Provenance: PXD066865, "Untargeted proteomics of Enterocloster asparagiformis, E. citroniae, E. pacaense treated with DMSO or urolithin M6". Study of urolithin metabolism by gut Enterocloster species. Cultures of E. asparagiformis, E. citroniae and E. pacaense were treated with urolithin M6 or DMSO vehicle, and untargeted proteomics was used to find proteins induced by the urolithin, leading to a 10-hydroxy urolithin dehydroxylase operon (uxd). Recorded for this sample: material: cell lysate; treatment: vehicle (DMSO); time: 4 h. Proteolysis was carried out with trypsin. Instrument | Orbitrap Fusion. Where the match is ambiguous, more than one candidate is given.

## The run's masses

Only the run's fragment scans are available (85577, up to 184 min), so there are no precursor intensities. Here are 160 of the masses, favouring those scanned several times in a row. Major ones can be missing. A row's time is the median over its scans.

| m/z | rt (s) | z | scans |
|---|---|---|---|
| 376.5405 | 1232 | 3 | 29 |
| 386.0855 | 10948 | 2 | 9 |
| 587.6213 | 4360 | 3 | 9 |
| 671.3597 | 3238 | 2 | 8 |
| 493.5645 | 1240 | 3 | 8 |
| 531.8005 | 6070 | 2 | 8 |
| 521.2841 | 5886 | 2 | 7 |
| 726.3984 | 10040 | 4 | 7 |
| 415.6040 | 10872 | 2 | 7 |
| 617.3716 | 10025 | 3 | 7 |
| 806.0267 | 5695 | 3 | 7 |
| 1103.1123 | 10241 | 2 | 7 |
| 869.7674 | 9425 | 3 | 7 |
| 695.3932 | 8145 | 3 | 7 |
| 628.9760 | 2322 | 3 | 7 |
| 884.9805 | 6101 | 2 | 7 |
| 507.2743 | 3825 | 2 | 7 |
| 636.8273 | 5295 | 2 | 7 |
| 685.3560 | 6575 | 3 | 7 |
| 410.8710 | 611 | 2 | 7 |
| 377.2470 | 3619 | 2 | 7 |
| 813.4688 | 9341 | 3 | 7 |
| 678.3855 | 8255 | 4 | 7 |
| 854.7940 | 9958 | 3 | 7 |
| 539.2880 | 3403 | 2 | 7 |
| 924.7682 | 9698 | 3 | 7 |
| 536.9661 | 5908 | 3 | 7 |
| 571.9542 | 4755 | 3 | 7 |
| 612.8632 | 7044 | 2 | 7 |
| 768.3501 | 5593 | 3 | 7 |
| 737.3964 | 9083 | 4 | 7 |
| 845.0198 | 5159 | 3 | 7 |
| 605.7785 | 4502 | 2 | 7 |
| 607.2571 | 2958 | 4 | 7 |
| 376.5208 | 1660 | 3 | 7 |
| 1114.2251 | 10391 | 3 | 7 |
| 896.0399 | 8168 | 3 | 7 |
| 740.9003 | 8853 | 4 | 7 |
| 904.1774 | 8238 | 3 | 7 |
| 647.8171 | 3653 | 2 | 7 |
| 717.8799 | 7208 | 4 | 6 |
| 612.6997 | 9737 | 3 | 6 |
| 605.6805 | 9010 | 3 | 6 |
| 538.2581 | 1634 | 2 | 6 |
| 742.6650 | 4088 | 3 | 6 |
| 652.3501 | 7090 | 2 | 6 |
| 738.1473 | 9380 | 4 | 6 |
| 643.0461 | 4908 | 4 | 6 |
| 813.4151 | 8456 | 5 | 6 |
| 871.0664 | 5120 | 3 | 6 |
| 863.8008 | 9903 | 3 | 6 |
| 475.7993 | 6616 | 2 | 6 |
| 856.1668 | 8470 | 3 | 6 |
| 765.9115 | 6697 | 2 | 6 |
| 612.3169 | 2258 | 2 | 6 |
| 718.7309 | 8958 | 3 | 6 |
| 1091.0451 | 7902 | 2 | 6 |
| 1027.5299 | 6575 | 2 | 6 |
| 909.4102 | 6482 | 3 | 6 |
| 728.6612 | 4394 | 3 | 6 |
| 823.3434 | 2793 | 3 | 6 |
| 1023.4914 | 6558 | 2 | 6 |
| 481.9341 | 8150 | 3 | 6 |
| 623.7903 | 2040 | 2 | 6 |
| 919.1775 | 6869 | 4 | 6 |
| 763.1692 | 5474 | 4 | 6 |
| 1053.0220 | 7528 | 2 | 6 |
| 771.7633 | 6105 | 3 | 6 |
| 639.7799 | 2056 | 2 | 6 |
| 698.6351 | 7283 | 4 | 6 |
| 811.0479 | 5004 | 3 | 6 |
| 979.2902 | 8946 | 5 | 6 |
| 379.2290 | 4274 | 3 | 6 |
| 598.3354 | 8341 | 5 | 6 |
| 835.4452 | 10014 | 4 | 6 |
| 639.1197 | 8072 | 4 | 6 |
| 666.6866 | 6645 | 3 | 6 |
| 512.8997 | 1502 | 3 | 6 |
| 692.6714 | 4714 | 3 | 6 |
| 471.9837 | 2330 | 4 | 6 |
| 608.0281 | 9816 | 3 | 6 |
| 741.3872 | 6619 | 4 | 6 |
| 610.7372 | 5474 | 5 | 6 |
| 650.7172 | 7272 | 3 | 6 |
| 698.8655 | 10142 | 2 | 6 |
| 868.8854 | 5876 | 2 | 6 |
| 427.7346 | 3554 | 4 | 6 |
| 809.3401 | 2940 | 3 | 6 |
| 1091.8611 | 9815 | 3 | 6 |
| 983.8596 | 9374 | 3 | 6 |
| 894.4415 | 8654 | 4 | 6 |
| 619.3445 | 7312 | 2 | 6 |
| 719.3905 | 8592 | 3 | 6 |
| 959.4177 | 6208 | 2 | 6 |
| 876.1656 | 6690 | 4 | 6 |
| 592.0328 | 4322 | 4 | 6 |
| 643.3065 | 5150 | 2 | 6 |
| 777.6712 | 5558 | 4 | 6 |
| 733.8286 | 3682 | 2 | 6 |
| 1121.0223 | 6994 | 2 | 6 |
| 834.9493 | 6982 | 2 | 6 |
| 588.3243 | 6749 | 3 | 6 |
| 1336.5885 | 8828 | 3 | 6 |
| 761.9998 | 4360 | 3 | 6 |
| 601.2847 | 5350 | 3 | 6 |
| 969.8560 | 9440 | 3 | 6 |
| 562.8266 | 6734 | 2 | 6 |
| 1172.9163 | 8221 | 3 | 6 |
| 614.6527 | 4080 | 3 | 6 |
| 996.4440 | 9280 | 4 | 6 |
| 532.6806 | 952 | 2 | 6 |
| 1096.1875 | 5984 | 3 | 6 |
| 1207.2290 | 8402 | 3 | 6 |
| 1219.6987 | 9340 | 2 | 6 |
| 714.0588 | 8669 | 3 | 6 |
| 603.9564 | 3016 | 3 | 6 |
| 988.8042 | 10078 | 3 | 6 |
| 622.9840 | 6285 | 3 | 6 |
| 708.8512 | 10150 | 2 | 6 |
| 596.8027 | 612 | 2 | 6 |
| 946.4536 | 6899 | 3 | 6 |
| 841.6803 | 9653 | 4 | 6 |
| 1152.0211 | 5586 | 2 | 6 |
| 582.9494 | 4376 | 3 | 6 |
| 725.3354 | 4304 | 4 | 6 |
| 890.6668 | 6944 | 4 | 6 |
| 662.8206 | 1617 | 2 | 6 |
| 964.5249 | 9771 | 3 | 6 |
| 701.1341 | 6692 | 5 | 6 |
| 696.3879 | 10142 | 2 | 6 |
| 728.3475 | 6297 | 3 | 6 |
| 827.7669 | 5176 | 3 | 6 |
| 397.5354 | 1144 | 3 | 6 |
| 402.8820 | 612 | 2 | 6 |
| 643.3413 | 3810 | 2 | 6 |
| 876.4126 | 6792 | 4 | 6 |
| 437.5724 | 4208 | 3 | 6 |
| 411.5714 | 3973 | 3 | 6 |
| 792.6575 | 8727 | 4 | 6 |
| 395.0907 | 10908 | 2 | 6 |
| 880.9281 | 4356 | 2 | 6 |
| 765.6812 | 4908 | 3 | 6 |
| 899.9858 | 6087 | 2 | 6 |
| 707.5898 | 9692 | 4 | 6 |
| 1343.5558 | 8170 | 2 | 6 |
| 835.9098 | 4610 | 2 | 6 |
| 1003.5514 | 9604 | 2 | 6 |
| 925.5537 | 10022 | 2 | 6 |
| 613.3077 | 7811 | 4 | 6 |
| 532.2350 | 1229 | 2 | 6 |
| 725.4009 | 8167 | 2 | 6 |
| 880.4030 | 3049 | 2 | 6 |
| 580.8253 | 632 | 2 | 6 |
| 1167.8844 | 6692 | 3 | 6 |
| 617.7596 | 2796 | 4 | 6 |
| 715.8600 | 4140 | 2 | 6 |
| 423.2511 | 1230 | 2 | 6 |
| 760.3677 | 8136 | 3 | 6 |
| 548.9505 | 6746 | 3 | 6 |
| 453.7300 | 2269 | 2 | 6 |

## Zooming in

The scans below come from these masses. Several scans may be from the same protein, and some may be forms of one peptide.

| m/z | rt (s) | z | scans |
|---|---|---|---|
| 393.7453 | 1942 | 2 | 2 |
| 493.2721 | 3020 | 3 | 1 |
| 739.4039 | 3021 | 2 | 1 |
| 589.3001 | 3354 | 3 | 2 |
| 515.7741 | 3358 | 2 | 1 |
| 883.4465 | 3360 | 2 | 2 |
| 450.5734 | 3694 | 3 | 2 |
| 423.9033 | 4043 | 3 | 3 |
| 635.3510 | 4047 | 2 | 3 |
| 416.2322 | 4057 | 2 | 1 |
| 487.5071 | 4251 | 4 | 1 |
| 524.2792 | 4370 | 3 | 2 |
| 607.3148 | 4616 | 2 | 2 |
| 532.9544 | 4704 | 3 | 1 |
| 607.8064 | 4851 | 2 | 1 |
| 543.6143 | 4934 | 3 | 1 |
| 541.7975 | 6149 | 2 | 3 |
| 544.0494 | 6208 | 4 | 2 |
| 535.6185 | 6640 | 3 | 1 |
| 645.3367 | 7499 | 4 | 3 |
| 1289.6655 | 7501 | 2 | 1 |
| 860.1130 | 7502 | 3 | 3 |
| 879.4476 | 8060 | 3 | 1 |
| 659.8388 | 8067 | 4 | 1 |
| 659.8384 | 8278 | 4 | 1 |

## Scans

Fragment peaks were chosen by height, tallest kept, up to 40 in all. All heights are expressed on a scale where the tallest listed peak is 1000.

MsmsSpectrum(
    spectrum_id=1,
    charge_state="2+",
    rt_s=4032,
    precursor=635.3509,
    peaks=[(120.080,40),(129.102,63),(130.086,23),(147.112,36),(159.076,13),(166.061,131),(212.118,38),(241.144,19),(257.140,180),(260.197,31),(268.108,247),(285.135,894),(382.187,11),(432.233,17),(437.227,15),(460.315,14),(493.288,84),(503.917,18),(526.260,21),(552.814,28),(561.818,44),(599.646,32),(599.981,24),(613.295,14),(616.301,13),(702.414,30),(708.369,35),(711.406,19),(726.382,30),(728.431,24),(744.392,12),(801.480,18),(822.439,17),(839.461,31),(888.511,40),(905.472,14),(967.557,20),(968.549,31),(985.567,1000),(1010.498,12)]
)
Putative peptide: FHPSVNQSILK
Reliability: confident
From: Glutamate dehydrogenase (ABID13_005335, A0A3E2V723, Enterocloster citroniae)
Peak assignments:
120.080	F immonium
129.102	y1-H2O
130.086	y1-NH3
147.112	y1
257.140	a2
260.197	y2
285.135	b2
382.187	b3
460.315	y4
493.288	y9++
526.260	int. PSVNQ
552.814	y10-H2O++
561.818	y10++
613.295	int. PSVNQS
702.414	y6
801.480	y7
888.511	y8
967.557	y9-H2O
968.549	y9-NH3
985.567	y9
1010.498	b9

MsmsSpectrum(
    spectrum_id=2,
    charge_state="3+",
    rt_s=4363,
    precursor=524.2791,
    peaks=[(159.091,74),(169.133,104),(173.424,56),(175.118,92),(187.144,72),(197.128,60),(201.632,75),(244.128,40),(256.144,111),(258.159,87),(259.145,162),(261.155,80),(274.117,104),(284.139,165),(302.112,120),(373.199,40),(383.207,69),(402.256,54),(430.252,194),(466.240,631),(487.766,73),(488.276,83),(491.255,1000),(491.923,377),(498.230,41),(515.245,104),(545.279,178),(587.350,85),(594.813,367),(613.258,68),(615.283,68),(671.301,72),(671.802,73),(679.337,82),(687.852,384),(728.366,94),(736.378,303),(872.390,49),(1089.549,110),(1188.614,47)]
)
Putative peptide: VPWVDDSGKVQVNK
Reliability: confident
From: Glutamate dehydrogenase (ABID13_005335, A0A3E2V723, Enterocloster citroniae)
Peak assignments:
159.091	W immonium
169.133	a2
197.128	b2
244.128	y2-NH3
261.155	y2
383.207	b3
430.252	y8++
487.766	y9++
491.255	y13+++
498.230	int. PWVD
545.279	y10++
587.350	y5
594.813	y11++
613.258	int. PWVDD
679.337	y12-NH3++
687.852	y12++
736.378	y13++
1089.549	y10
1188.614	y11

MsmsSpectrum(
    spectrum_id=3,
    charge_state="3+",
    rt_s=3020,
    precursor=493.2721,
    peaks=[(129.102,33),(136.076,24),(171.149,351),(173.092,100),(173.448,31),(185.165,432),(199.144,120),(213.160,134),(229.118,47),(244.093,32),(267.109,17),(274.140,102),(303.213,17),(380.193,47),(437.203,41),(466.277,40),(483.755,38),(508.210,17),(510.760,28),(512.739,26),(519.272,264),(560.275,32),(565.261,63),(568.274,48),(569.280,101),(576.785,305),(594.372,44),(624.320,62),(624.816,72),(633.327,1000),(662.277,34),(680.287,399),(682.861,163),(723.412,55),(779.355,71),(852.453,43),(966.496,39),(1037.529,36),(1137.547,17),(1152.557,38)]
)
Putative peptide: LVIDANEEKYRK
Reliability: confident
From: Glutamate dehydrogenase (ABID13_005335, A0A3E2V723, Enterocloster citroniae)
Peak assignments:
129.102	y1-H2O
136.076	Y immonium
185.165	a2
213.160	b2
229.118	int. ID
244.093	int. NE
303.213	y2
466.277	y3
483.755	y7++
510.760	y8-NH3++
519.272	y8++
568.274	y9-NH3++
576.785	y9++
594.372	y4
624.320	y10-H2O++
624.816	y10-NH3++
633.327	y10++
682.861	y11++
723.412	y5
852.453	y6
966.496	y7
1037.529	y8
1152.557	y9

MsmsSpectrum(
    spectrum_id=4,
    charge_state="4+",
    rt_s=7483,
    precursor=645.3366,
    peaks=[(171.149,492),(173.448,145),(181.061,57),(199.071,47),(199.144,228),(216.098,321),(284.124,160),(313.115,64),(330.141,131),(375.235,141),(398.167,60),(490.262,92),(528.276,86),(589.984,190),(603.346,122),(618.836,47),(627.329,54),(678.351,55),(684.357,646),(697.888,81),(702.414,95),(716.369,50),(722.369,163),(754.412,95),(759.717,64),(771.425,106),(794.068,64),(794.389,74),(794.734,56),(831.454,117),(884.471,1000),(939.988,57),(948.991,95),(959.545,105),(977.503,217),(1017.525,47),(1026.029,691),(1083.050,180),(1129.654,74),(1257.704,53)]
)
Putative peptide: VVSQNPGEPEFHQAVKEVLDSLR
Reliability: confident
From: Glutamate dehydrogenase (ABID13_005335, A0A3E2V723, Enterocloster citroniae)
Peak assignments:
171.149	a2
199.144	b2
216.098	int. SQ
284.124	int. PGE
330.141	int. SQN
375.235	y3
398.167	int. NPGE
490.262	y4
528.276	b5
589.984	y15+++
603.346	y5
684.357	y18+++
697.888	y12++
702.414	y6
722.369	y19+++
771.425	y13++
794.068	y21+++
831.454	y7
884.471	y15++
939.988	y16-H2O++
948.991	y16++
959.545	y8
977.503	y17++
1017.525	y18-NH3++
1026.029	y18++
1083.050	y19++
1129.654	y10
1257.704	y11

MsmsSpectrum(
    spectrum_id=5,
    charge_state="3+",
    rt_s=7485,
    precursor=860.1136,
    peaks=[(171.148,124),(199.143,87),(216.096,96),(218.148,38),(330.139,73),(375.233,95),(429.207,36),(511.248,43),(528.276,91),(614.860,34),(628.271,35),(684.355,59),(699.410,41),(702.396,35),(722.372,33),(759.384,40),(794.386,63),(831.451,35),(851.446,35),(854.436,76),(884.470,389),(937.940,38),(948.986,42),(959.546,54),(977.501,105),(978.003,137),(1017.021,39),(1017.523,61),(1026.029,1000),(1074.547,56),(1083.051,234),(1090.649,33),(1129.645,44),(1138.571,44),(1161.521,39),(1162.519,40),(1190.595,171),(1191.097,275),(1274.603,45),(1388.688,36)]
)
Same neutral mass as scan 4, in a different charge state and at about the same time. Shared peaks include that scan's y7, y8, y10, y15++, y16++, y17++, y18++ and y19++.
Putative peptide: VVSQNPGEPEFHQAVKEVLDSLR
Reliability: probable
From: Glutamate dehydrogenase (ABID13_005335, A0A3E2V723, Enterocloster citroniae)
Peak assignments:
171.148	a2
199.143	b2
216.096	int. SQ
330.139	int. SQN
375.233	y3
429.207	int. VSQN
511.248	b5-NH3
528.276	b5
831.451	y7
854.436	precursor-NH3+++
884.470	y15++
948.986	y16++
959.546	y8
977.501	y17++
978.003	y17++ iso1
1017.021	y18-H2O++
1017.523	y18-NH3++
1026.029	y18++
1074.547	y19-NH3++
1083.051	y19++
1129.645	y10
1138.571	y20-NH3++
1190.595	y21++
1191.097	y21++ iso1

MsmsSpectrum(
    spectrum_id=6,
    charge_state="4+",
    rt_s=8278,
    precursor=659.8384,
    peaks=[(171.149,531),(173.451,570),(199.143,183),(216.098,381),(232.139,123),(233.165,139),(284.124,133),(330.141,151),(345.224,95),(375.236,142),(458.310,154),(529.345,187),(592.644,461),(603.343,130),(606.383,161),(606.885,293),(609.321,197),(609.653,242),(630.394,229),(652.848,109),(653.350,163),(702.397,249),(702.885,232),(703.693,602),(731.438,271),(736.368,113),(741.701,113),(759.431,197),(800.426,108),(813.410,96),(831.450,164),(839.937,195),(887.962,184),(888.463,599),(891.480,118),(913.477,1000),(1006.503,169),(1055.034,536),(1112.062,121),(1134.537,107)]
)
Putative peptide: VVSQNPGEPEFHQAVK[+58.0055]EVLDSLR
Reliability: unlikely
From: Glutamate dehydrogenase (ABID13_005335, A0A3E2V723, Enterocloster citroniae), if the peptide is right
Peak assignments:
171.149	a2
199.143	b2
216.098	int. SQ
284.124	int. PGE
330.141	int. SQN
375.236	y3
603.343	y5
609.321	y15+++
609.653	y15+++ iso1
703.693	y18+++
741.701	y19+++
800.426	y13++
813.410	y21+++
831.450	y7
913.477	y15++
1006.503	y17++
1055.034	y18++
1112.062	y19++

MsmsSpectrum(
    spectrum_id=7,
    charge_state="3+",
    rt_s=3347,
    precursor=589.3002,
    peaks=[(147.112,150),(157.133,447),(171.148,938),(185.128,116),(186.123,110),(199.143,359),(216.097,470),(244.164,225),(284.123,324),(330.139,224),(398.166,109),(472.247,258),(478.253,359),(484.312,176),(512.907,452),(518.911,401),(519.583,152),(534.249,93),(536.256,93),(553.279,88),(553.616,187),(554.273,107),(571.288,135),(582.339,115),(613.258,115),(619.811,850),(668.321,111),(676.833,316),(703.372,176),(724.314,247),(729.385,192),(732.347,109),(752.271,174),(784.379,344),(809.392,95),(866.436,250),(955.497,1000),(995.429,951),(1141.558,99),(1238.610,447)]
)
Compared with scan 4, the neutral mass is about 812.44 Da lighter. Recurring here: that scan's b2. Moved by the same mass, divided by the ion's charge: scan 4's y8 to 147.112 (y1 here), y15++ to 478.253 (y8++ here), y17++ to 571.288 (y10++ here), y18++ to 619.811 (y11++ here), y19++ to 676.833 (y12++ here).
Putative peptide: VVSQNPGEPEFHQAVK
Reliability: probable
From: Glutamate dehydrogenase (ABID13_005335, A0A3E2V723, Enterocloster citroniae)
Peak assignments:
147.112	y1
171.148	a2
199.143	b2
216.097	int. SQ
284.123	int. PGE
330.139	int. SQN
398.166	int. NPGE
478.253	y8++
571.288	y10++
582.339	y5
619.811	y11++
668.321	y12-NH3++
676.833	y12++
732.347	y13-NH3++
784.379	y14++
955.497	y8
1141.558	y10
1238.610	y11

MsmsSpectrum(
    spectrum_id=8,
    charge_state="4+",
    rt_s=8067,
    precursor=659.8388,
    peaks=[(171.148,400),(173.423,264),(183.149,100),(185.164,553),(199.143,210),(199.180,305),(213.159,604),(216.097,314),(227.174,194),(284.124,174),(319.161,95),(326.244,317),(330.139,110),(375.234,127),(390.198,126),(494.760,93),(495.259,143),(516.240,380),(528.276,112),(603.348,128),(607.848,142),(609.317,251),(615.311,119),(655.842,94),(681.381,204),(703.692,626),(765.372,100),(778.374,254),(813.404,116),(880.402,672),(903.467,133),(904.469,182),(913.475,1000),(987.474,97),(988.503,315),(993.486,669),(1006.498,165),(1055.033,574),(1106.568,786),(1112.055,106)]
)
Putative peptide: VVSQNPGEPEFHQAVK[+58.0055]EVLDSLR
Reliability: unlikely
From: Glutamate dehydrogenase (ABID13_005335, A0A3E2V723, Enterocloster citroniae), if the peptide is right
Peak assignments:
171.148	a2
199.143	b2
284.124	int. PGE
330.139	int. SQN
375.234	y3
528.276	b5
603.348	y5
609.317	y15+++
703.692	y18+++
813.404	y21+++
904.469	y15-H2O++
913.475	y15++
1006.498	y17++
1055.033	y18++
1112.055	y19++

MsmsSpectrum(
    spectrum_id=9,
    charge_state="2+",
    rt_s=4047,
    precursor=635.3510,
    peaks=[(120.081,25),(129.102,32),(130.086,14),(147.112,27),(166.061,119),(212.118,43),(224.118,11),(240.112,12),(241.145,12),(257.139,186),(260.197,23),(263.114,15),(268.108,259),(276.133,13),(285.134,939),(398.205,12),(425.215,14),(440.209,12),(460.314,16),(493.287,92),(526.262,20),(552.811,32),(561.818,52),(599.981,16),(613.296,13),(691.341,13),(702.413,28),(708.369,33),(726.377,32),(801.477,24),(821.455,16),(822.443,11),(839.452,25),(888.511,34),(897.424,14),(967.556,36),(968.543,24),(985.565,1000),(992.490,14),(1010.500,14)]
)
The same precursor as scan 1 and at about the same time. The peaks in common include that scan's y2, y4, y6, y7, y8, y9, y9++ and y10++.
Putative peptide: FHPSVNQSILK
Reliability: confident
From: Glutamate dehydrogenase (ABID13_005335, A0A3E2V723, Enterocloster citroniae)
Peak assignments:
120.081	F immonium
129.102	y1-H2O
130.086	y1-NH3
147.112	y1
257.139	a2
260.197	y2
285.134	b2
398.205	int. PSVN
440.209	b8-H2O++
460.314	y4
493.287	y9++
526.262	int. PSVNQ
552.811	y10-H2O++
561.818	y10++
613.296	int. PSVNQS
702.413	y6
801.477	y7
888.511	y8
897.424	b8
967.556	y9-H2O
968.543	y9-NH3
985.565	y9
992.490	b9-H2O
1010.500	b9

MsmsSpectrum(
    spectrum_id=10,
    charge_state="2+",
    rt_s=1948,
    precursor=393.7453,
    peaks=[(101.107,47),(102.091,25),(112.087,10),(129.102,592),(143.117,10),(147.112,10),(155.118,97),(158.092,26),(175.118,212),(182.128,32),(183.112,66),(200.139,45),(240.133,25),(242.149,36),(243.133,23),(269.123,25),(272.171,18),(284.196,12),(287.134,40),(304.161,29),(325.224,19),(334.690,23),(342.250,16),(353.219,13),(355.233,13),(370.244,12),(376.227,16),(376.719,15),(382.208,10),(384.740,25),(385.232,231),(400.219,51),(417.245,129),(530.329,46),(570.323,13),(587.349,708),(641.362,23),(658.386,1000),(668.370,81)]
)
Putative peptide: KAGILER
Reliability: confident
From: Glutamate dehydrogenase (ABID13_005335, A0A3E2V723, Enterocloster citroniae)
Peak assignments:
101.107	a1
112.087	R-NH3 immonium
158.092	y1-NH3
175.118	y1
182.128	b2-H2O
183.112	b2-NH3
200.139	b2
240.133	b3-NH3
242.149	int. AGI
243.133	int. LE
284.196	int. GIL
287.134	y2-NH3
304.161	y2
342.250	a4
353.219	b4-NH3
355.233	int. AGIL
370.244	b4
384.740	precursor-H2O++
385.232	precursor-NH3++
400.219	y3-NH3
417.245	y3
530.329	y4
570.323	y5-NH3
587.349	y5
641.362	y6-NH3
658.386	y6

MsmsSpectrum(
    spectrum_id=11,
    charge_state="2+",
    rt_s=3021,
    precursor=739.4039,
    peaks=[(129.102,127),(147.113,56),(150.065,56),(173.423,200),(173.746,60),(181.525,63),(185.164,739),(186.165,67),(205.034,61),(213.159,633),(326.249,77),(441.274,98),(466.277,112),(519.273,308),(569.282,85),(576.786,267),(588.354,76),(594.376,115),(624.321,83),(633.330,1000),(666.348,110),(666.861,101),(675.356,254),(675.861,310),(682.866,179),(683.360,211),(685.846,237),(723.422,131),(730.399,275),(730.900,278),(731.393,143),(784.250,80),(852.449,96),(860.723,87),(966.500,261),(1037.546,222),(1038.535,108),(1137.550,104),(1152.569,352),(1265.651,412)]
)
The same neutral mass as scan 3, in a different charge state and at about the same time. Recurring here: that scan's y6, y7, y8, y8++, y9, y9++, y10++ and y11++.
Putative peptide: LVIDANEEKYRK
Reliability: confident
From: Glutamate dehydrogenase (ABID13_005335, A0A3E2V723, Enterocloster citroniae)
Peak assignments:
129.102	y1-H2O
147.113	y1
185.164	a2
213.159	b2
326.249	b3
441.274	b4
466.277	y3
519.273	y8++
576.786	y9++
594.376	y4
624.321	y10-H2O++
633.330	y10++
666.348	b11++
682.866	y11++
723.422	y5
730.399	precursor-H2O++
730.900	precursor-NH3++
852.449	y6
966.500	y7
1037.546	y8
1152.569	y9
1265.651	y10

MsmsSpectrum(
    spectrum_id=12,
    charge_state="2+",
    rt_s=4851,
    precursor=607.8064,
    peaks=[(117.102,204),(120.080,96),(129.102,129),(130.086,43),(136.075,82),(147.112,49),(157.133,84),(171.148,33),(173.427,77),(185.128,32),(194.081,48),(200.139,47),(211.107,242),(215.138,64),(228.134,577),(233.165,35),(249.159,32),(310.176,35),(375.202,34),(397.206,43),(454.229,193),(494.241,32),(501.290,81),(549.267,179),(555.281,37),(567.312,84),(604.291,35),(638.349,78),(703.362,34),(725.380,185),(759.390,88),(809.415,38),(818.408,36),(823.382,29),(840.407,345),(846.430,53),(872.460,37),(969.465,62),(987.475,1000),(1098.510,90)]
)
Putative peptide: VQFN[+0.9840]SAIGSYK
Reliability: confident
From: Glutamate dehydrogenase (ABID13_005335, A0A3E2V723, Enterocloster citroniae)
Peak assignments:
120.080	F immonium
129.102	y1-H2O
130.086	y1-NH3
136.075	Y immonium
147.112	y1
157.133	int. AI-CO
185.128	int. AI
200.139	a2
211.107	b2-NH3
228.134	b2
310.176	y2
375.202	b3
397.206	y3
454.229	y4
494.241	y9++
549.267	y10-H2O++
567.312	y5
638.349	y6
725.380	y7
818.408	b8
823.382	y8-NH3
840.407	y8
969.465	y9-H2O
987.475	y9
1098.510	y10-NH3

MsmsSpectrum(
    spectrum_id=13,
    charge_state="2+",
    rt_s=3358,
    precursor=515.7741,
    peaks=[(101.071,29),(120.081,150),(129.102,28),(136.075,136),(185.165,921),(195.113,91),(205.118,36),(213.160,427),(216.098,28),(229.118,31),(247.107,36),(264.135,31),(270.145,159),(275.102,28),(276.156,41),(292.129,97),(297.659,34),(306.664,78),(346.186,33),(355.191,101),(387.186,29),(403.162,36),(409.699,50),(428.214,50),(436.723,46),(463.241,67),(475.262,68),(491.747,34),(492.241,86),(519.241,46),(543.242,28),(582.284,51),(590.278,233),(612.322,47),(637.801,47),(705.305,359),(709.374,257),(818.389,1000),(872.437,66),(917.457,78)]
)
Against scan 11, the neutral mass is about 447.26 Da lighter. The peaks in common include that scan's b2. Shifted by that mass: scan 11's y5 to 276.156 (y2 here), y7 to 519.241 (y4 here), y8 to 590.278 (y5 here), y9 to 705.305 (y6 here), y10 to 818.389 (y7 here).
Putative peptide: LVIDANEEK
Reliability: confident
From: Glutamate dehydrogenase (ABID13_005335, A0A3E2V723, Enterocloster citroniae)
Peak assignments:
129.102	y1-H2O
185.165	a2
213.160	b2
229.118	int. ID
276.156	y2
387.186	y3-H2O
409.699	y7++
519.241	y4
590.278	y5
705.305	y6
818.389	y7
917.457	y8

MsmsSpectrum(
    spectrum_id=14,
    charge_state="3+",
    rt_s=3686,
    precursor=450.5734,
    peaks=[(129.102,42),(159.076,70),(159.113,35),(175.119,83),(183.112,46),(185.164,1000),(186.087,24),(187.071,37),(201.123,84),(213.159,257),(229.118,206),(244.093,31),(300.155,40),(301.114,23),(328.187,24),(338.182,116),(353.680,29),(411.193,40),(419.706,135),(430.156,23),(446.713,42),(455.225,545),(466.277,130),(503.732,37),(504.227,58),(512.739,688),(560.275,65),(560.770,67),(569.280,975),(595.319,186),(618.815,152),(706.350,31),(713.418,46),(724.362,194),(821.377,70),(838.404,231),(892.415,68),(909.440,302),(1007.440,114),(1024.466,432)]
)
Relative to scan 11, this peptide measures about 128.09 Da lighter. Shared peaks include scan 11's b2. Moved by the same mass: that scan's y3 to 338.182 (y2 here), y4 to 466.277 (y3 here), y5 to 595.319 (y4 here), y6 to 724.362 (y5 here), y7 to 838.404 (y6 here).
Putative peptide: LVIDANEEKYR
Reliability: confident
From: Glutamate dehydrogenase (ABID13_005335, A0A3E2V723, Enterocloster citroniae)
Peak assignments:
159.076	int. DA-CO
175.119	y1
185.164	a2
186.087	int. AN
187.071	int. DA
201.123	int. ID-CO
213.159	b2
229.118	int. ID
244.093	int. NE
300.155	int. IDA
301.114	int. DAN
328.187	int. VID
338.182	y2
353.680	y5-H2O++
411.193	y6-NH3++
419.706	y6++
430.156	int. DANE
446.713	y7-NH3++
455.225	y7++
466.277	y3
503.732	y8-H2O++
504.227	y8-NH3++
512.739	y8++
560.275	y9-H2O++
560.770	y9-NH3++
569.280	y9++
595.319	y4
618.815	y10++
706.350	y5-H2O
724.362	y5
821.377	y6-NH3
838.404	y6
892.415	y7-NH3
909.440	y7
1007.440	y8-NH3
1024.466	y8

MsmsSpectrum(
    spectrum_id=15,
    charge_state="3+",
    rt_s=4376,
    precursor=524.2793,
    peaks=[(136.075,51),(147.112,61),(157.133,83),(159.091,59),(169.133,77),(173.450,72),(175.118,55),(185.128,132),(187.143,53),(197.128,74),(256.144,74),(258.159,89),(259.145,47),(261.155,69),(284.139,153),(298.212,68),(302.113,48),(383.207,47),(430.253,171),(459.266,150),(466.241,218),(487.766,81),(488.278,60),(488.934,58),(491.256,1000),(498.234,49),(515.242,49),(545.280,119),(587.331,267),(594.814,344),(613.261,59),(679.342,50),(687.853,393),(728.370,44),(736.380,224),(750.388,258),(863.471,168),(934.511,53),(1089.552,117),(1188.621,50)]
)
The same precursor as scan 2 and at about the same time. Recurring here: scan 2's y9++, y10, y10++, y11, y11++, y12++, y13++ and y13+++.
Putative peptide: VPWVDDSGKVQVNK
Reliability: confident
From: Glutamate dehydrogenase (ABID13_005335, A0A3E2V723, Enterocloster citroniae)
Peak assignments:
147.112	y1
159.091	W immonium
169.133	a2
197.128	b2
261.155	y2
383.207	b3
430.253	y8++
487.766	y9++
488.278	y4
491.256	y13+++
498.234	int. PWVD
545.280	y10++
594.814	y11++
613.261	int. PWVDD
679.342	y12-NH3++
687.853	y12++
736.380	y13++
1089.552	y10
1188.621	y11

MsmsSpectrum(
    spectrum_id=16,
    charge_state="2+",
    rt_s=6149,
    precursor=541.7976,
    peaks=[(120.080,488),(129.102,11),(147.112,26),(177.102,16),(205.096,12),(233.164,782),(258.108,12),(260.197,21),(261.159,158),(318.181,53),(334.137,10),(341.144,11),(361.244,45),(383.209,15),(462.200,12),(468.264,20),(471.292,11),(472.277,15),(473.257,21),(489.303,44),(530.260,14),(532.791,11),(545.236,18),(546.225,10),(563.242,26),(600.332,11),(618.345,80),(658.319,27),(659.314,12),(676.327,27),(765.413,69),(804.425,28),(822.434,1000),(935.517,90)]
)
Putative peptide: FLGFEQTLK
Reliability: confident
From: Glutamate dehydrogenase (ABID13_005335, A0A3E2V723, Enterocloster citroniae)
Peak assignments:
120.080	F immonium
129.102	y1-H2O
147.112	y1
177.102	int. GF-CO
205.096	int. GF
233.164	a2
258.108	int. EQ
260.197	y2
261.159	b2
318.181	b3
334.137	int. GFE
361.244	y3
383.209	y6++
462.200	int. GFEQ
468.264	y8++
471.292	y4-H2O
472.277	y4-NH3
489.303	y4
532.791	precursor-H2O++
600.332	y5-H2O
618.345	y5
765.413	y6
804.425	y7-H2O
822.434	y7
935.517	y8

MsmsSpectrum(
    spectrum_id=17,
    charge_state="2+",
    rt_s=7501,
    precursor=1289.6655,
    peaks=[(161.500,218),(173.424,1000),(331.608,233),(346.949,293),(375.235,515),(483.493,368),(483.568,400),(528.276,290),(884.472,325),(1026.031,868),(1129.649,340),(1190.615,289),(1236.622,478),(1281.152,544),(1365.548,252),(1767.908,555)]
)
The same neutral mass as scan 4, in a different charge state and at about the same time. Shared peaks include scan 4's b5, y3, y10, y15++ and y18++.
Putative peptide: VVSQNPGEPEFHQAVKEVLDSLR
Reliability: possible
From: Glutamate dehydrogenase (ABID13_005335, A0A3E2V723, Enterocloster citroniae), if the peptide is right
Peak assignments:
375.235	y3
528.276	b5
884.472	y15++
1026.031	y18++
1129.649	y10
1281.152	precursor-NH3++

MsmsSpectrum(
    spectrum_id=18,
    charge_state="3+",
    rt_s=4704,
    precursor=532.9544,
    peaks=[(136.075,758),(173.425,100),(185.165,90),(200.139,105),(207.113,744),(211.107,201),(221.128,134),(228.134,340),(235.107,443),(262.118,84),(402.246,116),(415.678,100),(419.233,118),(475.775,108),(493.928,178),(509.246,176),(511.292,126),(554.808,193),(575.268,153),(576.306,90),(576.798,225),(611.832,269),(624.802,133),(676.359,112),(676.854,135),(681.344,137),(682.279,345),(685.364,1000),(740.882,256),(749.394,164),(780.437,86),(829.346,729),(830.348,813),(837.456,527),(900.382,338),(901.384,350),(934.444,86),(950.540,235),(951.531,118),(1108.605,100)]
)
Putative peptide: VQFNSAIGSYKGGLR
Reliability: confident
From: Glutamate dehydrogenase (ABID13_005335, A0A3E2V723, Enterocloster citroniae)
Peak assignments:
136.075	Y immonium
200.139	a2
211.107	b2-NH3
228.134	b2
262.118	int. FN
402.246	y4
419.233	y8++
475.775	y9++
511.292	y10++
554.808	y11++
611.832	y12++
676.359	y13-H2O++
676.854	y13-NH3++
685.364	y13++
740.882	y14-NH3++
749.394	y14++
780.437	y7
837.456	y8
950.540	y9
1108.605	y11

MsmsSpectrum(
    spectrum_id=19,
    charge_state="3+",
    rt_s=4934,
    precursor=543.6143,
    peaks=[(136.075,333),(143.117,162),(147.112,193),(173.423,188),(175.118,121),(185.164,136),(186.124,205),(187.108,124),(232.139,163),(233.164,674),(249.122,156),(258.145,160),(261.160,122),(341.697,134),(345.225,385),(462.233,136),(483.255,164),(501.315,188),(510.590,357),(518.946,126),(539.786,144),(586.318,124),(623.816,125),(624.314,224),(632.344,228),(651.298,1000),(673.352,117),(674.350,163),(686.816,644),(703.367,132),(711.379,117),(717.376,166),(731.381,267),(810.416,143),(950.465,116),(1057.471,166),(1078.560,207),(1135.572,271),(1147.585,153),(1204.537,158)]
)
Putative peptide: VPWVDDSGK[+58.0055]VQVNK
Reliability: unlikely
From: Glutamate dehydrogenase (ABID13_005335, A0A3E2V723, Enterocloster citroniae), if the peptide is right
Peak assignments:
147.112	y1
261.160	y2
510.590	y13+++
623.816	y11++

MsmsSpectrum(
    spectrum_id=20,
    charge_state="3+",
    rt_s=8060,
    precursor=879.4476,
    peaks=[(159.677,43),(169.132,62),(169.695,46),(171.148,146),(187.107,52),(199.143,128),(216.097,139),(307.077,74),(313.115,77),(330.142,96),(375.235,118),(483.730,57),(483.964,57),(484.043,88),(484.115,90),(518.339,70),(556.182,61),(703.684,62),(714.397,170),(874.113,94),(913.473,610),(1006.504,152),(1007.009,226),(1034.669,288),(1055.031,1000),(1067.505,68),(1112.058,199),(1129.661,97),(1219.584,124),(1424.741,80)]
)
Putative peptide: not identified

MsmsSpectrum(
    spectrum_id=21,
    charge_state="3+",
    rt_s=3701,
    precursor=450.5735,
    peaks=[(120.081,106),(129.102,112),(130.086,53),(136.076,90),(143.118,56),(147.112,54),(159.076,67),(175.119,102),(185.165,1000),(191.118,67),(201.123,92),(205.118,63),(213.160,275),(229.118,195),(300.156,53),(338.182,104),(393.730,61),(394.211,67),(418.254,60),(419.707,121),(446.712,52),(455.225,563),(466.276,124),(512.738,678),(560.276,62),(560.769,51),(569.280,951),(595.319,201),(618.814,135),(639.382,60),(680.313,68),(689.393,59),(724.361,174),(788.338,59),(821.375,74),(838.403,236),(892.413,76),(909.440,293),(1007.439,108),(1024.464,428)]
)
The same precursor as scan 14 and at about the same time. Recurring here: scan 14's y6, y6++, y7, y7++, y8, y8++, y9++ and y10++.
Putative peptide: LVIDANEEKYR
Reliability: confident
From: Glutamate dehydrogenase (ABID13_005335, A0A3E2V723, Enterocloster citroniae)
Peak assignments:
136.076	Y immonium
175.119	y1
185.165	a2
201.123	int. ID-CO
213.160	b2
229.118	int. ID
300.156	int. IDA
338.182	y2
419.707	y6++
446.712	y7-NH3++
455.225	y7++
466.276	y3
512.738	y8++
560.276	y9-H2O++
560.769	y9-NH3++
569.280	y9++
595.319	y4
618.814	y10++
724.361	y5
821.375	y6-NH3
838.403	y6
892.413	y7-NH3
909.440	y7
1007.439	y8-NH3
1024.464	y8

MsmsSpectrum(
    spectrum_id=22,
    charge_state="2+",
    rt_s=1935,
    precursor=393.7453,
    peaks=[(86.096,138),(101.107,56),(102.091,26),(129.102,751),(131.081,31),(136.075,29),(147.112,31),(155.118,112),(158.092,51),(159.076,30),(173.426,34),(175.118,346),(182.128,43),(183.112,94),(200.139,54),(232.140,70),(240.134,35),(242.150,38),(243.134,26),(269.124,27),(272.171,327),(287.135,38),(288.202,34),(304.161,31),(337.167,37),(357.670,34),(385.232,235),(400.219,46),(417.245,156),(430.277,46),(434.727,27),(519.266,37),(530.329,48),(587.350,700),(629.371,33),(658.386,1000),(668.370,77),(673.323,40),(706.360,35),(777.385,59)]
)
Same precursor as scan 10 and at about the same time. Shared peaks include that scan's b2, y1, y2, y3, y4, y5 and y6.
Putative peptide: KAGILER
Reliability: confident
From: Glutamate dehydrogenase (ABID13_005335, A0A3E2V723, Enterocloster citroniae)
Peak assignments:
86.096	L/I immonium
101.107	a1
158.092	y1-NH3
175.118	y1
182.128	b2-H2O
183.112	b2-NH3
200.139	b2
240.134	b3-NH3
242.150	int. AGI
243.134	int. LE
287.135	y2-NH3
304.161	y2
385.232	precursor-NH3++
400.219	y3-NH3
417.245	y3
530.329	y4
587.350	y5
658.386	y6

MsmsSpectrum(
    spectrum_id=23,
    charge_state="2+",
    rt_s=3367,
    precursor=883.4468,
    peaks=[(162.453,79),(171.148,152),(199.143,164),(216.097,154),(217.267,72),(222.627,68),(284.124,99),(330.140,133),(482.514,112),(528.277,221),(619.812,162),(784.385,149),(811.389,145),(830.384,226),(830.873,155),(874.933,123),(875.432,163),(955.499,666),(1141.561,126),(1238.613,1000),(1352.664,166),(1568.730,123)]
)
Same neutral mass as scan 7, in a different charge state and at about the same time. The peaks in common include scan 7's b2, y8, y10, y11, y11++ and y14++.
Putative peptide: VVSQNPGEPEFHQAVK
Reliability: probable
From: Glutamate dehydrogenase (ABID13_005335, A0A3E2V723, Enterocloster citroniae)
Peak assignments:
171.148	a2
199.143	b2
216.097	int. SQ
284.124	int. PGE
330.140	int. SQN
528.277	b5
619.812	y11++
784.385	y14++
811.389	b8
874.933	precursor-NH3++
875.432	precursor-NH3++ iso1
955.499	y8
1141.561	y10
1238.613	y11
1352.664	y12

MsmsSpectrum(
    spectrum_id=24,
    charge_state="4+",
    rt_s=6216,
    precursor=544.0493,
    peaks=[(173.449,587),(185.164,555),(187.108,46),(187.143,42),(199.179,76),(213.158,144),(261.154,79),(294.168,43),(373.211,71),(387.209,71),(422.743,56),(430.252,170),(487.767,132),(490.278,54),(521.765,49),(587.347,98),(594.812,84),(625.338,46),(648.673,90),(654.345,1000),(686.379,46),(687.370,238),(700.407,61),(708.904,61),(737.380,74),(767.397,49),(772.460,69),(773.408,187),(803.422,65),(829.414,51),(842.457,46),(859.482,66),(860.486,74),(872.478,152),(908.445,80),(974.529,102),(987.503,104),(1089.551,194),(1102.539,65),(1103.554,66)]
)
Relative to scan 15, this peptide measures about 602.35 Da heavier. The peaks in common include that scan's y2, y8++, y9++, y10 and y11++.
Putative peptide: IVSFRVPWVDDSGKVQVNK
Reliability: confident
From: Glutamate dehydrogenase (ABID13_005335, A0A3E2V723, Enterocloster citroniae)
Peak assignments:
185.164	a2
187.108	int. VS
213.158	b2
261.154	y2
430.252	y8++
487.767	y9++
490.278	int. VSFR
587.347	y5
594.812	y11++
625.338	y16+++
654.345	y17+++
687.370	y18+++
772.460	y7
842.457	y8-NH3
974.529	y9
1089.551	y10

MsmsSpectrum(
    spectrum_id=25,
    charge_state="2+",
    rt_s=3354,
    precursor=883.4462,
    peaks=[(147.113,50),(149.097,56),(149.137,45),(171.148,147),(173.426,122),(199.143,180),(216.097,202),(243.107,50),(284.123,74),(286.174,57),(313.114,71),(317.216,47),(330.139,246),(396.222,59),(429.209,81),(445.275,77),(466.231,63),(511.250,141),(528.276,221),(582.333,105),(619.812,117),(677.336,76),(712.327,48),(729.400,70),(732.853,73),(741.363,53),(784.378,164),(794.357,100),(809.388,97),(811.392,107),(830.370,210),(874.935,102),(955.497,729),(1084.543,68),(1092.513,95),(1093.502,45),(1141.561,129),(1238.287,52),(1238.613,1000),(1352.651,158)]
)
The same neutral mass as scan 7, in a different charge state and at about the same time. The peaks in common include that scan's b2, y1, y5, y8, y10, y11, y11++ and y14++.
Putative peptide: VVSQNPGEPEFHQAVK
Reliability: confident
From: Glutamate dehydrogenase (ABID13_005335, A0A3E2V723, Enterocloster citroniae)
Peak assignments:
147.113	y1
171.148	a2
199.143	b2
216.097	int. SQ
243.107	int. QN
284.123	int. PGE
286.174	b3
317.216	y3
330.139	int. SQN
396.222	b4-H2O
429.209	int. VSQN
445.275	y4
511.250	b5-NH3
528.276	b5
582.333	y5
619.812	y11++
729.400	y6
784.378	y14++
794.357	b8-NH3
811.392	b8
874.935	precursor-NH3++
955.497	y8
1084.543	y9
1141.561	y10
1238.613	y11
1352.651	y12

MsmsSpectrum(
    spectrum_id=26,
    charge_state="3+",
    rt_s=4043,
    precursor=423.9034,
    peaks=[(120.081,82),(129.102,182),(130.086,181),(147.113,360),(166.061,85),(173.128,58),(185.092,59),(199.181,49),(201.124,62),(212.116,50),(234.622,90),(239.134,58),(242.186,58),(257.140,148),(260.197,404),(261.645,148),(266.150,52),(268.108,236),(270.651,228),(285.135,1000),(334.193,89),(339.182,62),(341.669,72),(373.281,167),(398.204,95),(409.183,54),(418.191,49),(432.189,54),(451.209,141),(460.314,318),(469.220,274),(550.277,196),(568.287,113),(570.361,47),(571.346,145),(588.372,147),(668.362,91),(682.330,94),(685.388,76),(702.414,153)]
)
Same neutral mass as scan 9, in a different charge state and at about the same time. Shared peaks include scan 9's b2, y1, y2, y4 and y6.
Putative peptide: FHPSVNQSILK
Reliability: confident
From: Glutamate dehydrogenase (ABID13_005335, A0A3E2V723, Enterocloster citroniae)
Peak assignments:
120.081	F immonium
129.102	y1-H2O
130.086	y1-NH3
147.113	y1
173.128	int. SI-CO
185.092	int. PS
201.124	int. SI
242.186	y2-H2O
257.140	a2
260.197	y2
285.135	b2
341.669	b6++
373.281	y3
398.204	int. PSVN
451.209	b4-H2O
460.314	y4
469.220	b4
550.277	b5-H2O
568.287	b5
570.361	y5-H2O
571.346	y5-NH3
588.372	y5
682.330	b6
685.388	y6-NH3
702.414	y6

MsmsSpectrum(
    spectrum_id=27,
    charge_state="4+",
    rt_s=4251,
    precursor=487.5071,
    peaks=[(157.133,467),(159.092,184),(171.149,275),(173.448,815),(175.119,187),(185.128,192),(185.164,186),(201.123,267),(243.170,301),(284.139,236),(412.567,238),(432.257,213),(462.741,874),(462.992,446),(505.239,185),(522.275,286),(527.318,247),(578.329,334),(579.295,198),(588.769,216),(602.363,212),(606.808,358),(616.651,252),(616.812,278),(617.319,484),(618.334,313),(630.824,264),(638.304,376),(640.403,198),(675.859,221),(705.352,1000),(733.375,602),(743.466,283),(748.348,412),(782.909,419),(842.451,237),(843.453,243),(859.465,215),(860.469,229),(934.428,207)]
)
Compared with scan 15, the neutral mass is about 376.18 Da heavier. Moved by the same mass, divided by the ion's charge: that scan's y9++ to 675.859 (y12++ here), y10++ to 733.375 (y13++ here), y11++ to 782.909 (y14++ here), y13+++ to 616.651 (y16+++ here).
Putative peptide: VPWVDDSGKVQVNKGYR
Reliability: probable
From: Glutamate dehydrogenase (ABID13_005335, A0A3E2V723, Enterocloster citroniae)
Peak assignments:
159.092	W immonium
175.119	y1
412.567	y11+++
462.741	y16++++
462.992	y16++++ iso1
522.275	y14+++
579.295	b5-H2O
616.651	y16+++
675.859	y12++
733.375	y13++
782.909	y14++

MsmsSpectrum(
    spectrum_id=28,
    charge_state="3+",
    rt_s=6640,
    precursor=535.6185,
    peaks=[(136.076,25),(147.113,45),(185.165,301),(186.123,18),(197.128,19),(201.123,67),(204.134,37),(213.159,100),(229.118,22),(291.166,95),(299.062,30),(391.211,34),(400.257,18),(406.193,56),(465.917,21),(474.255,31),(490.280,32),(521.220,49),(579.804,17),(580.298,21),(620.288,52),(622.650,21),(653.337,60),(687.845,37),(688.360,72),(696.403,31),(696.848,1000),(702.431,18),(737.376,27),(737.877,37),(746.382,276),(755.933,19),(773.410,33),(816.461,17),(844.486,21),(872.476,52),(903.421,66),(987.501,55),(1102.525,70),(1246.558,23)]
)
Compared with scan 24, this peptide measures about 568.33 Da lighter. Recurring here: that scan's b2. Shifted by that mass: scan 24's y9 to 406.193 (y4 here), y10 to 521.220 (y5 here).
Putative peptide: IVSFRVPWVDDSGK
Reliability: confident
From: Glutamate dehydrogenase (ABID13_005335, A0A3E2V723, Enterocloster citroniae)
Peak assignments:
147.113	y1
185.165	a2
186.123	y2-H2O
197.128	int. VP
204.134	y2
213.159	b2
291.166	y3
391.211	int. SFR
406.193	y4
490.280	int. VSFR
521.220	y5
579.804	y10++
620.288	y6
653.337	y11++
687.845	y12-H2O++
696.848	y12++
702.431	b6
737.376	y13-H2O++
737.877	y13-NH3++
746.382	y13++
903.421	y8

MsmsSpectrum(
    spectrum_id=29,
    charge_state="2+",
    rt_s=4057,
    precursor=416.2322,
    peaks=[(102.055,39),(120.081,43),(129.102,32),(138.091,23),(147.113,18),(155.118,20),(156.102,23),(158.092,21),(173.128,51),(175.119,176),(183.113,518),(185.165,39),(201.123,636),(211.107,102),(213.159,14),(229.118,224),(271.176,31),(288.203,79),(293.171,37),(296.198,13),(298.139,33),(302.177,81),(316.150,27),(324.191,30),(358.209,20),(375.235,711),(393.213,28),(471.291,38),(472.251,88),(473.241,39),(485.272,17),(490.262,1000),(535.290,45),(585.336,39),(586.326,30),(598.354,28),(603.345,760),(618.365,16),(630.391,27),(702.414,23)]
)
Relative to scan 4, this peptide measures about 1746.87 Da lighter. Recurring here: scan 4's y3, y4, y5 and y6.
Putative peptide: EVLDSLR
Reliability: confident
From: Glutamate dehydrogenase (ABID13_005335, A0A3E2V723, Enterocloster citroniae)
Peak assignments:
102.055	a1
158.092	y1-NH3
175.119	y1
185.165	int. VL-CO
201.123	a2
211.107	b2-H2O
213.159	int. VL
229.118	b2
271.176	y2-NH3
288.203	y2
293.171	y5-H2O++
298.139	int. LDS-H2O
302.177	y5++
316.150	int. LDS
324.191	b3-H2O
358.209	y3-NH3
375.235	y3
472.251	y4-H2O
490.262	y4
585.336	y5-H2O
603.345	y5
702.414	y6

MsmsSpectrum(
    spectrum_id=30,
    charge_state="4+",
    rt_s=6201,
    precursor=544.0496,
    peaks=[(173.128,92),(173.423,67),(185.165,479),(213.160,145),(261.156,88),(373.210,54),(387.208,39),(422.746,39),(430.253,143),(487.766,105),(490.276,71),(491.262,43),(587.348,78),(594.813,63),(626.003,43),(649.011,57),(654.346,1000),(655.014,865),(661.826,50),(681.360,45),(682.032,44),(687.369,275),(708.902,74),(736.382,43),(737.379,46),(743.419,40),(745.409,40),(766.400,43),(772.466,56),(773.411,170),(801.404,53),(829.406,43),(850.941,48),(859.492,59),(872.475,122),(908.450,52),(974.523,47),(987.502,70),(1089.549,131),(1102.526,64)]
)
Same precursor as scan 24 and at about the same time. Recurring here: scan 24's y7, y8++, y9, y9++, y10, y11++, y17+++ and y18+++.
Putative peptide: IVSFRVPWVDDSGKVQVNK
Reliability: confident
From: Glutamate dehydrogenase (ABID13_005335, A0A3E2V723, Enterocloster citroniae)
Peak assignments:
185.165	a2
213.160	b2
261.156	y2
430.253	y8++
487.766	y9++
490.276	int. VSFR
587.348	y5
594.813	y11++
654.346	y17+++
687.369	y18+++
736.382	y13++
772.466	y7
859.492	y8
974.523	y9
1089.549	y10

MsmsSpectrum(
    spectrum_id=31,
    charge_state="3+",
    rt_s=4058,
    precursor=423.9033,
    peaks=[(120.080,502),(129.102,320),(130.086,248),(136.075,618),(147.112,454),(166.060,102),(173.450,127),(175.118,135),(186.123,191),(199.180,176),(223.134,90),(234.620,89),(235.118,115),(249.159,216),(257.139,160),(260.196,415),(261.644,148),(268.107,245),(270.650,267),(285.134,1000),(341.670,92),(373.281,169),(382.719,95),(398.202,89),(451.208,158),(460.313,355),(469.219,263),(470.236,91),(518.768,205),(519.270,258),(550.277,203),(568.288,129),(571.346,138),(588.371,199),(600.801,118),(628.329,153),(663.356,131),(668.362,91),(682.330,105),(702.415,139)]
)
Same precursor as scan 26 and at about the same time. Shared peaks include scan 26's b6, b6++, y1, y2, y3, y4, y5 and y6.
Putative peptide: FHPSVNQSILK
Reliability: confident
From: Glutamate dehydrogenase (ABID13_005335, A0A3E2V723, Enterocloster citroniae)
Peak assignments:
120.080	F immonium
129.102	y1-H2O
130.086	y1-NH3
147.112	y1
235.118	int. HP
257.139	a2
260.196	y2
285.134	b2
341.670	b6++
373.281	y3
398.202	int. PSVN
451.208	b4-H2O
460.313	y4
469.219	b4
550.277	b5-H2O
568.288	b5
571.346	y5-NH3
588.371	y5
682.330	b6
702.415	y6

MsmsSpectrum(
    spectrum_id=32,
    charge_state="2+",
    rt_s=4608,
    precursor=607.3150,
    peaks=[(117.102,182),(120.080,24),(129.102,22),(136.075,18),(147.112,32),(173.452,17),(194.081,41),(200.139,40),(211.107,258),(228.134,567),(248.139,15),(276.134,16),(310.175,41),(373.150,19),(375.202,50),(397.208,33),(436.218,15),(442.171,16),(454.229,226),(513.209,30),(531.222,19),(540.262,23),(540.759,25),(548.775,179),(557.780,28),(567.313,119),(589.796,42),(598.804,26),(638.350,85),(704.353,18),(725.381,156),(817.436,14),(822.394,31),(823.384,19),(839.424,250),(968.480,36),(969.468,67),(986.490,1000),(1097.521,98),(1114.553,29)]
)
Against scan 12, the neutral mass is about 0.98 Da lighter. The peaks in common include that scan's b3, y1, y2, y3, y4, y5, y6 and y7. Moved by the same mass: that scan's y8 to 839.424, y9 to 986.490.
Putative peptide: VQFNSAIGSYK
Reliability: confident
From: Glutamate dehydrogenase (ABID13_005335, A0A3E2V723, Enterocloster citroniae)
Peak assignments:
120.080	F immonium
129.102	y1-H2O
136.075	Y immonium
147.112	y1
200.139	a2
211.107	b2-NH3
228.134	b2
248.139	int. QF-CO
276.134	int. QF
310.175	y2
375.202	b3
397.208	y3
436.218	y4-H2O
454.229	y4
548.775	y10-H2O++
557.780	y10++
567.313	y5
598.804	precursor-NH3++
638.350	y6
725.381	y7
822.394	y8-NH3
839.424	y8
968.480	y9-H2O
969.468	y9-NH3
986.490	y9
1097.521	y10-NH3
1114.553	y10

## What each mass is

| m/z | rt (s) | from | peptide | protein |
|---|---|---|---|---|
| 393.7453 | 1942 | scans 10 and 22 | KAGILER | Glutamate dehydrogenase (A0A3E2V723) |
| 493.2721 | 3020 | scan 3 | LVIDANEEKYRK | Glutamate dehydrogenase (A0A3E2V723) |
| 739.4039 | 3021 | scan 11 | LVIDANEEKYRK | Glutamate dehydrogenase (A0A3E2V723) |
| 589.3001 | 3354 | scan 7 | VVSQNPGEPEFHQAVK | Glutamate dehydrogenase (A0A3E2V723) |
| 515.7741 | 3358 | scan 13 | LVIDANEEK | Glutamate dehydrogenase (A0A3E2V723) |
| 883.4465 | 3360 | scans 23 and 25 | VVSQNPGEPEFHQAVK | Glutamate dehydrogenase (A0A3E2V723) |
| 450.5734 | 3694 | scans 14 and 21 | LVIDANEEKYR | Glutamate dehydrogenase (A0A3E2V723) |
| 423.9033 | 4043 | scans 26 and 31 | FHPSVNQSILK | Glutamate dehydrogenase (A0A3E2V723) |
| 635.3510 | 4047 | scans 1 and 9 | FHPSVNQSILK | Glutamate dehydrogenase (A0A3E2V723) |
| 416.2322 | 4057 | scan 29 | EVLDSLR | Glutamate dehydrogenase (A0A3E2V723) |
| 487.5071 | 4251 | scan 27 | VPWVDDSGKVQVNKGYR | Glutamate dehydrogenase (A0A3E2V723) |
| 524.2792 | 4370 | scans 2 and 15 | VPWVDDSGKVQVNK | Glutamate dehydrogenase (A0A3E2V723) |
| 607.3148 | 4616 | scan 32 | VQFNSAIGSYK | Glutamate dehydrogenase (A0A3E2V723) |
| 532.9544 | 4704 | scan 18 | VQFNSAIGSYKGGLR | Glutamate dehydrogenase (A0A3E2V723) |
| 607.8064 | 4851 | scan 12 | VQFN[+0.9840]SAIGSYK | Glutamate dehydrogenase (A0A3E2V723) |
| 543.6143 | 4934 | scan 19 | VPWVDDSGK[+58.0055]VQVNK (only a guess) | Glutamate dehydrogenase (A0A3E2V723), if the peptide is right |
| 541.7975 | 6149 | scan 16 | FLGFEQTLK | Glutamate dehydrogenase (A0A3E2V723) |
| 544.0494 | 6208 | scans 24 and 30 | IVSFRVPWVDDSGKVQVNK | Glutamate dehydrogenase (A0A3E2V723) |
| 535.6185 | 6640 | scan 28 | IVSFRVPWVDDSGK | Glutamate dehydrogenase (A0A3E2V723) |
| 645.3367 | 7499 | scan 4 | VVSQNPGEPEFHQAVKEVLDSLR | Glutamate dehydrogenase (A0A3E2V723) |
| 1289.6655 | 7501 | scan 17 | VVSQNPGEPEFHQAVKEVLDSLR (uncertain) | Glutamate dehydrogenase (A0A3E2V723), if the peptide is right |
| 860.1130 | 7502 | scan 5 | VVSQNPGEPEFHQAVKEVLDSLR | Glutamate dehydrogenase (A0A3E2V723) |
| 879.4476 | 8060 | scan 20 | unassigned | - |
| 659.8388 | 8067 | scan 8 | VVSQNPGEPEFHQAVK[+58.0055]EVLDSLR (only a guess) | Glutamate dehydrogenase (A0A3E2V723), if the peptide is right |
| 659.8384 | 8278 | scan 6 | VVSQNPGEPEFHQAVK[+58.0055]EVLDSLR (only a guess) | Glutamate dehydrogenase (A0A3E2V723), if the peptide is right |

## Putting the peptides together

- Scans 1, 2, 3, 4, 5, 7, 9, 10, 11, 12, 13, 14, 15, 16, 18, 21, 22, 23, 24, 25, 26, 27, 28, 29, 30, 31 and 32: 15 peptides of Glutamate dehydrogenase (ABID13_005335, A0A3E2V723, Enterocloster citroniae). These scans cover residues 11-51 and 58-114 of its 444 residues. Scans 6, 8, 17 and 19 may belong here too.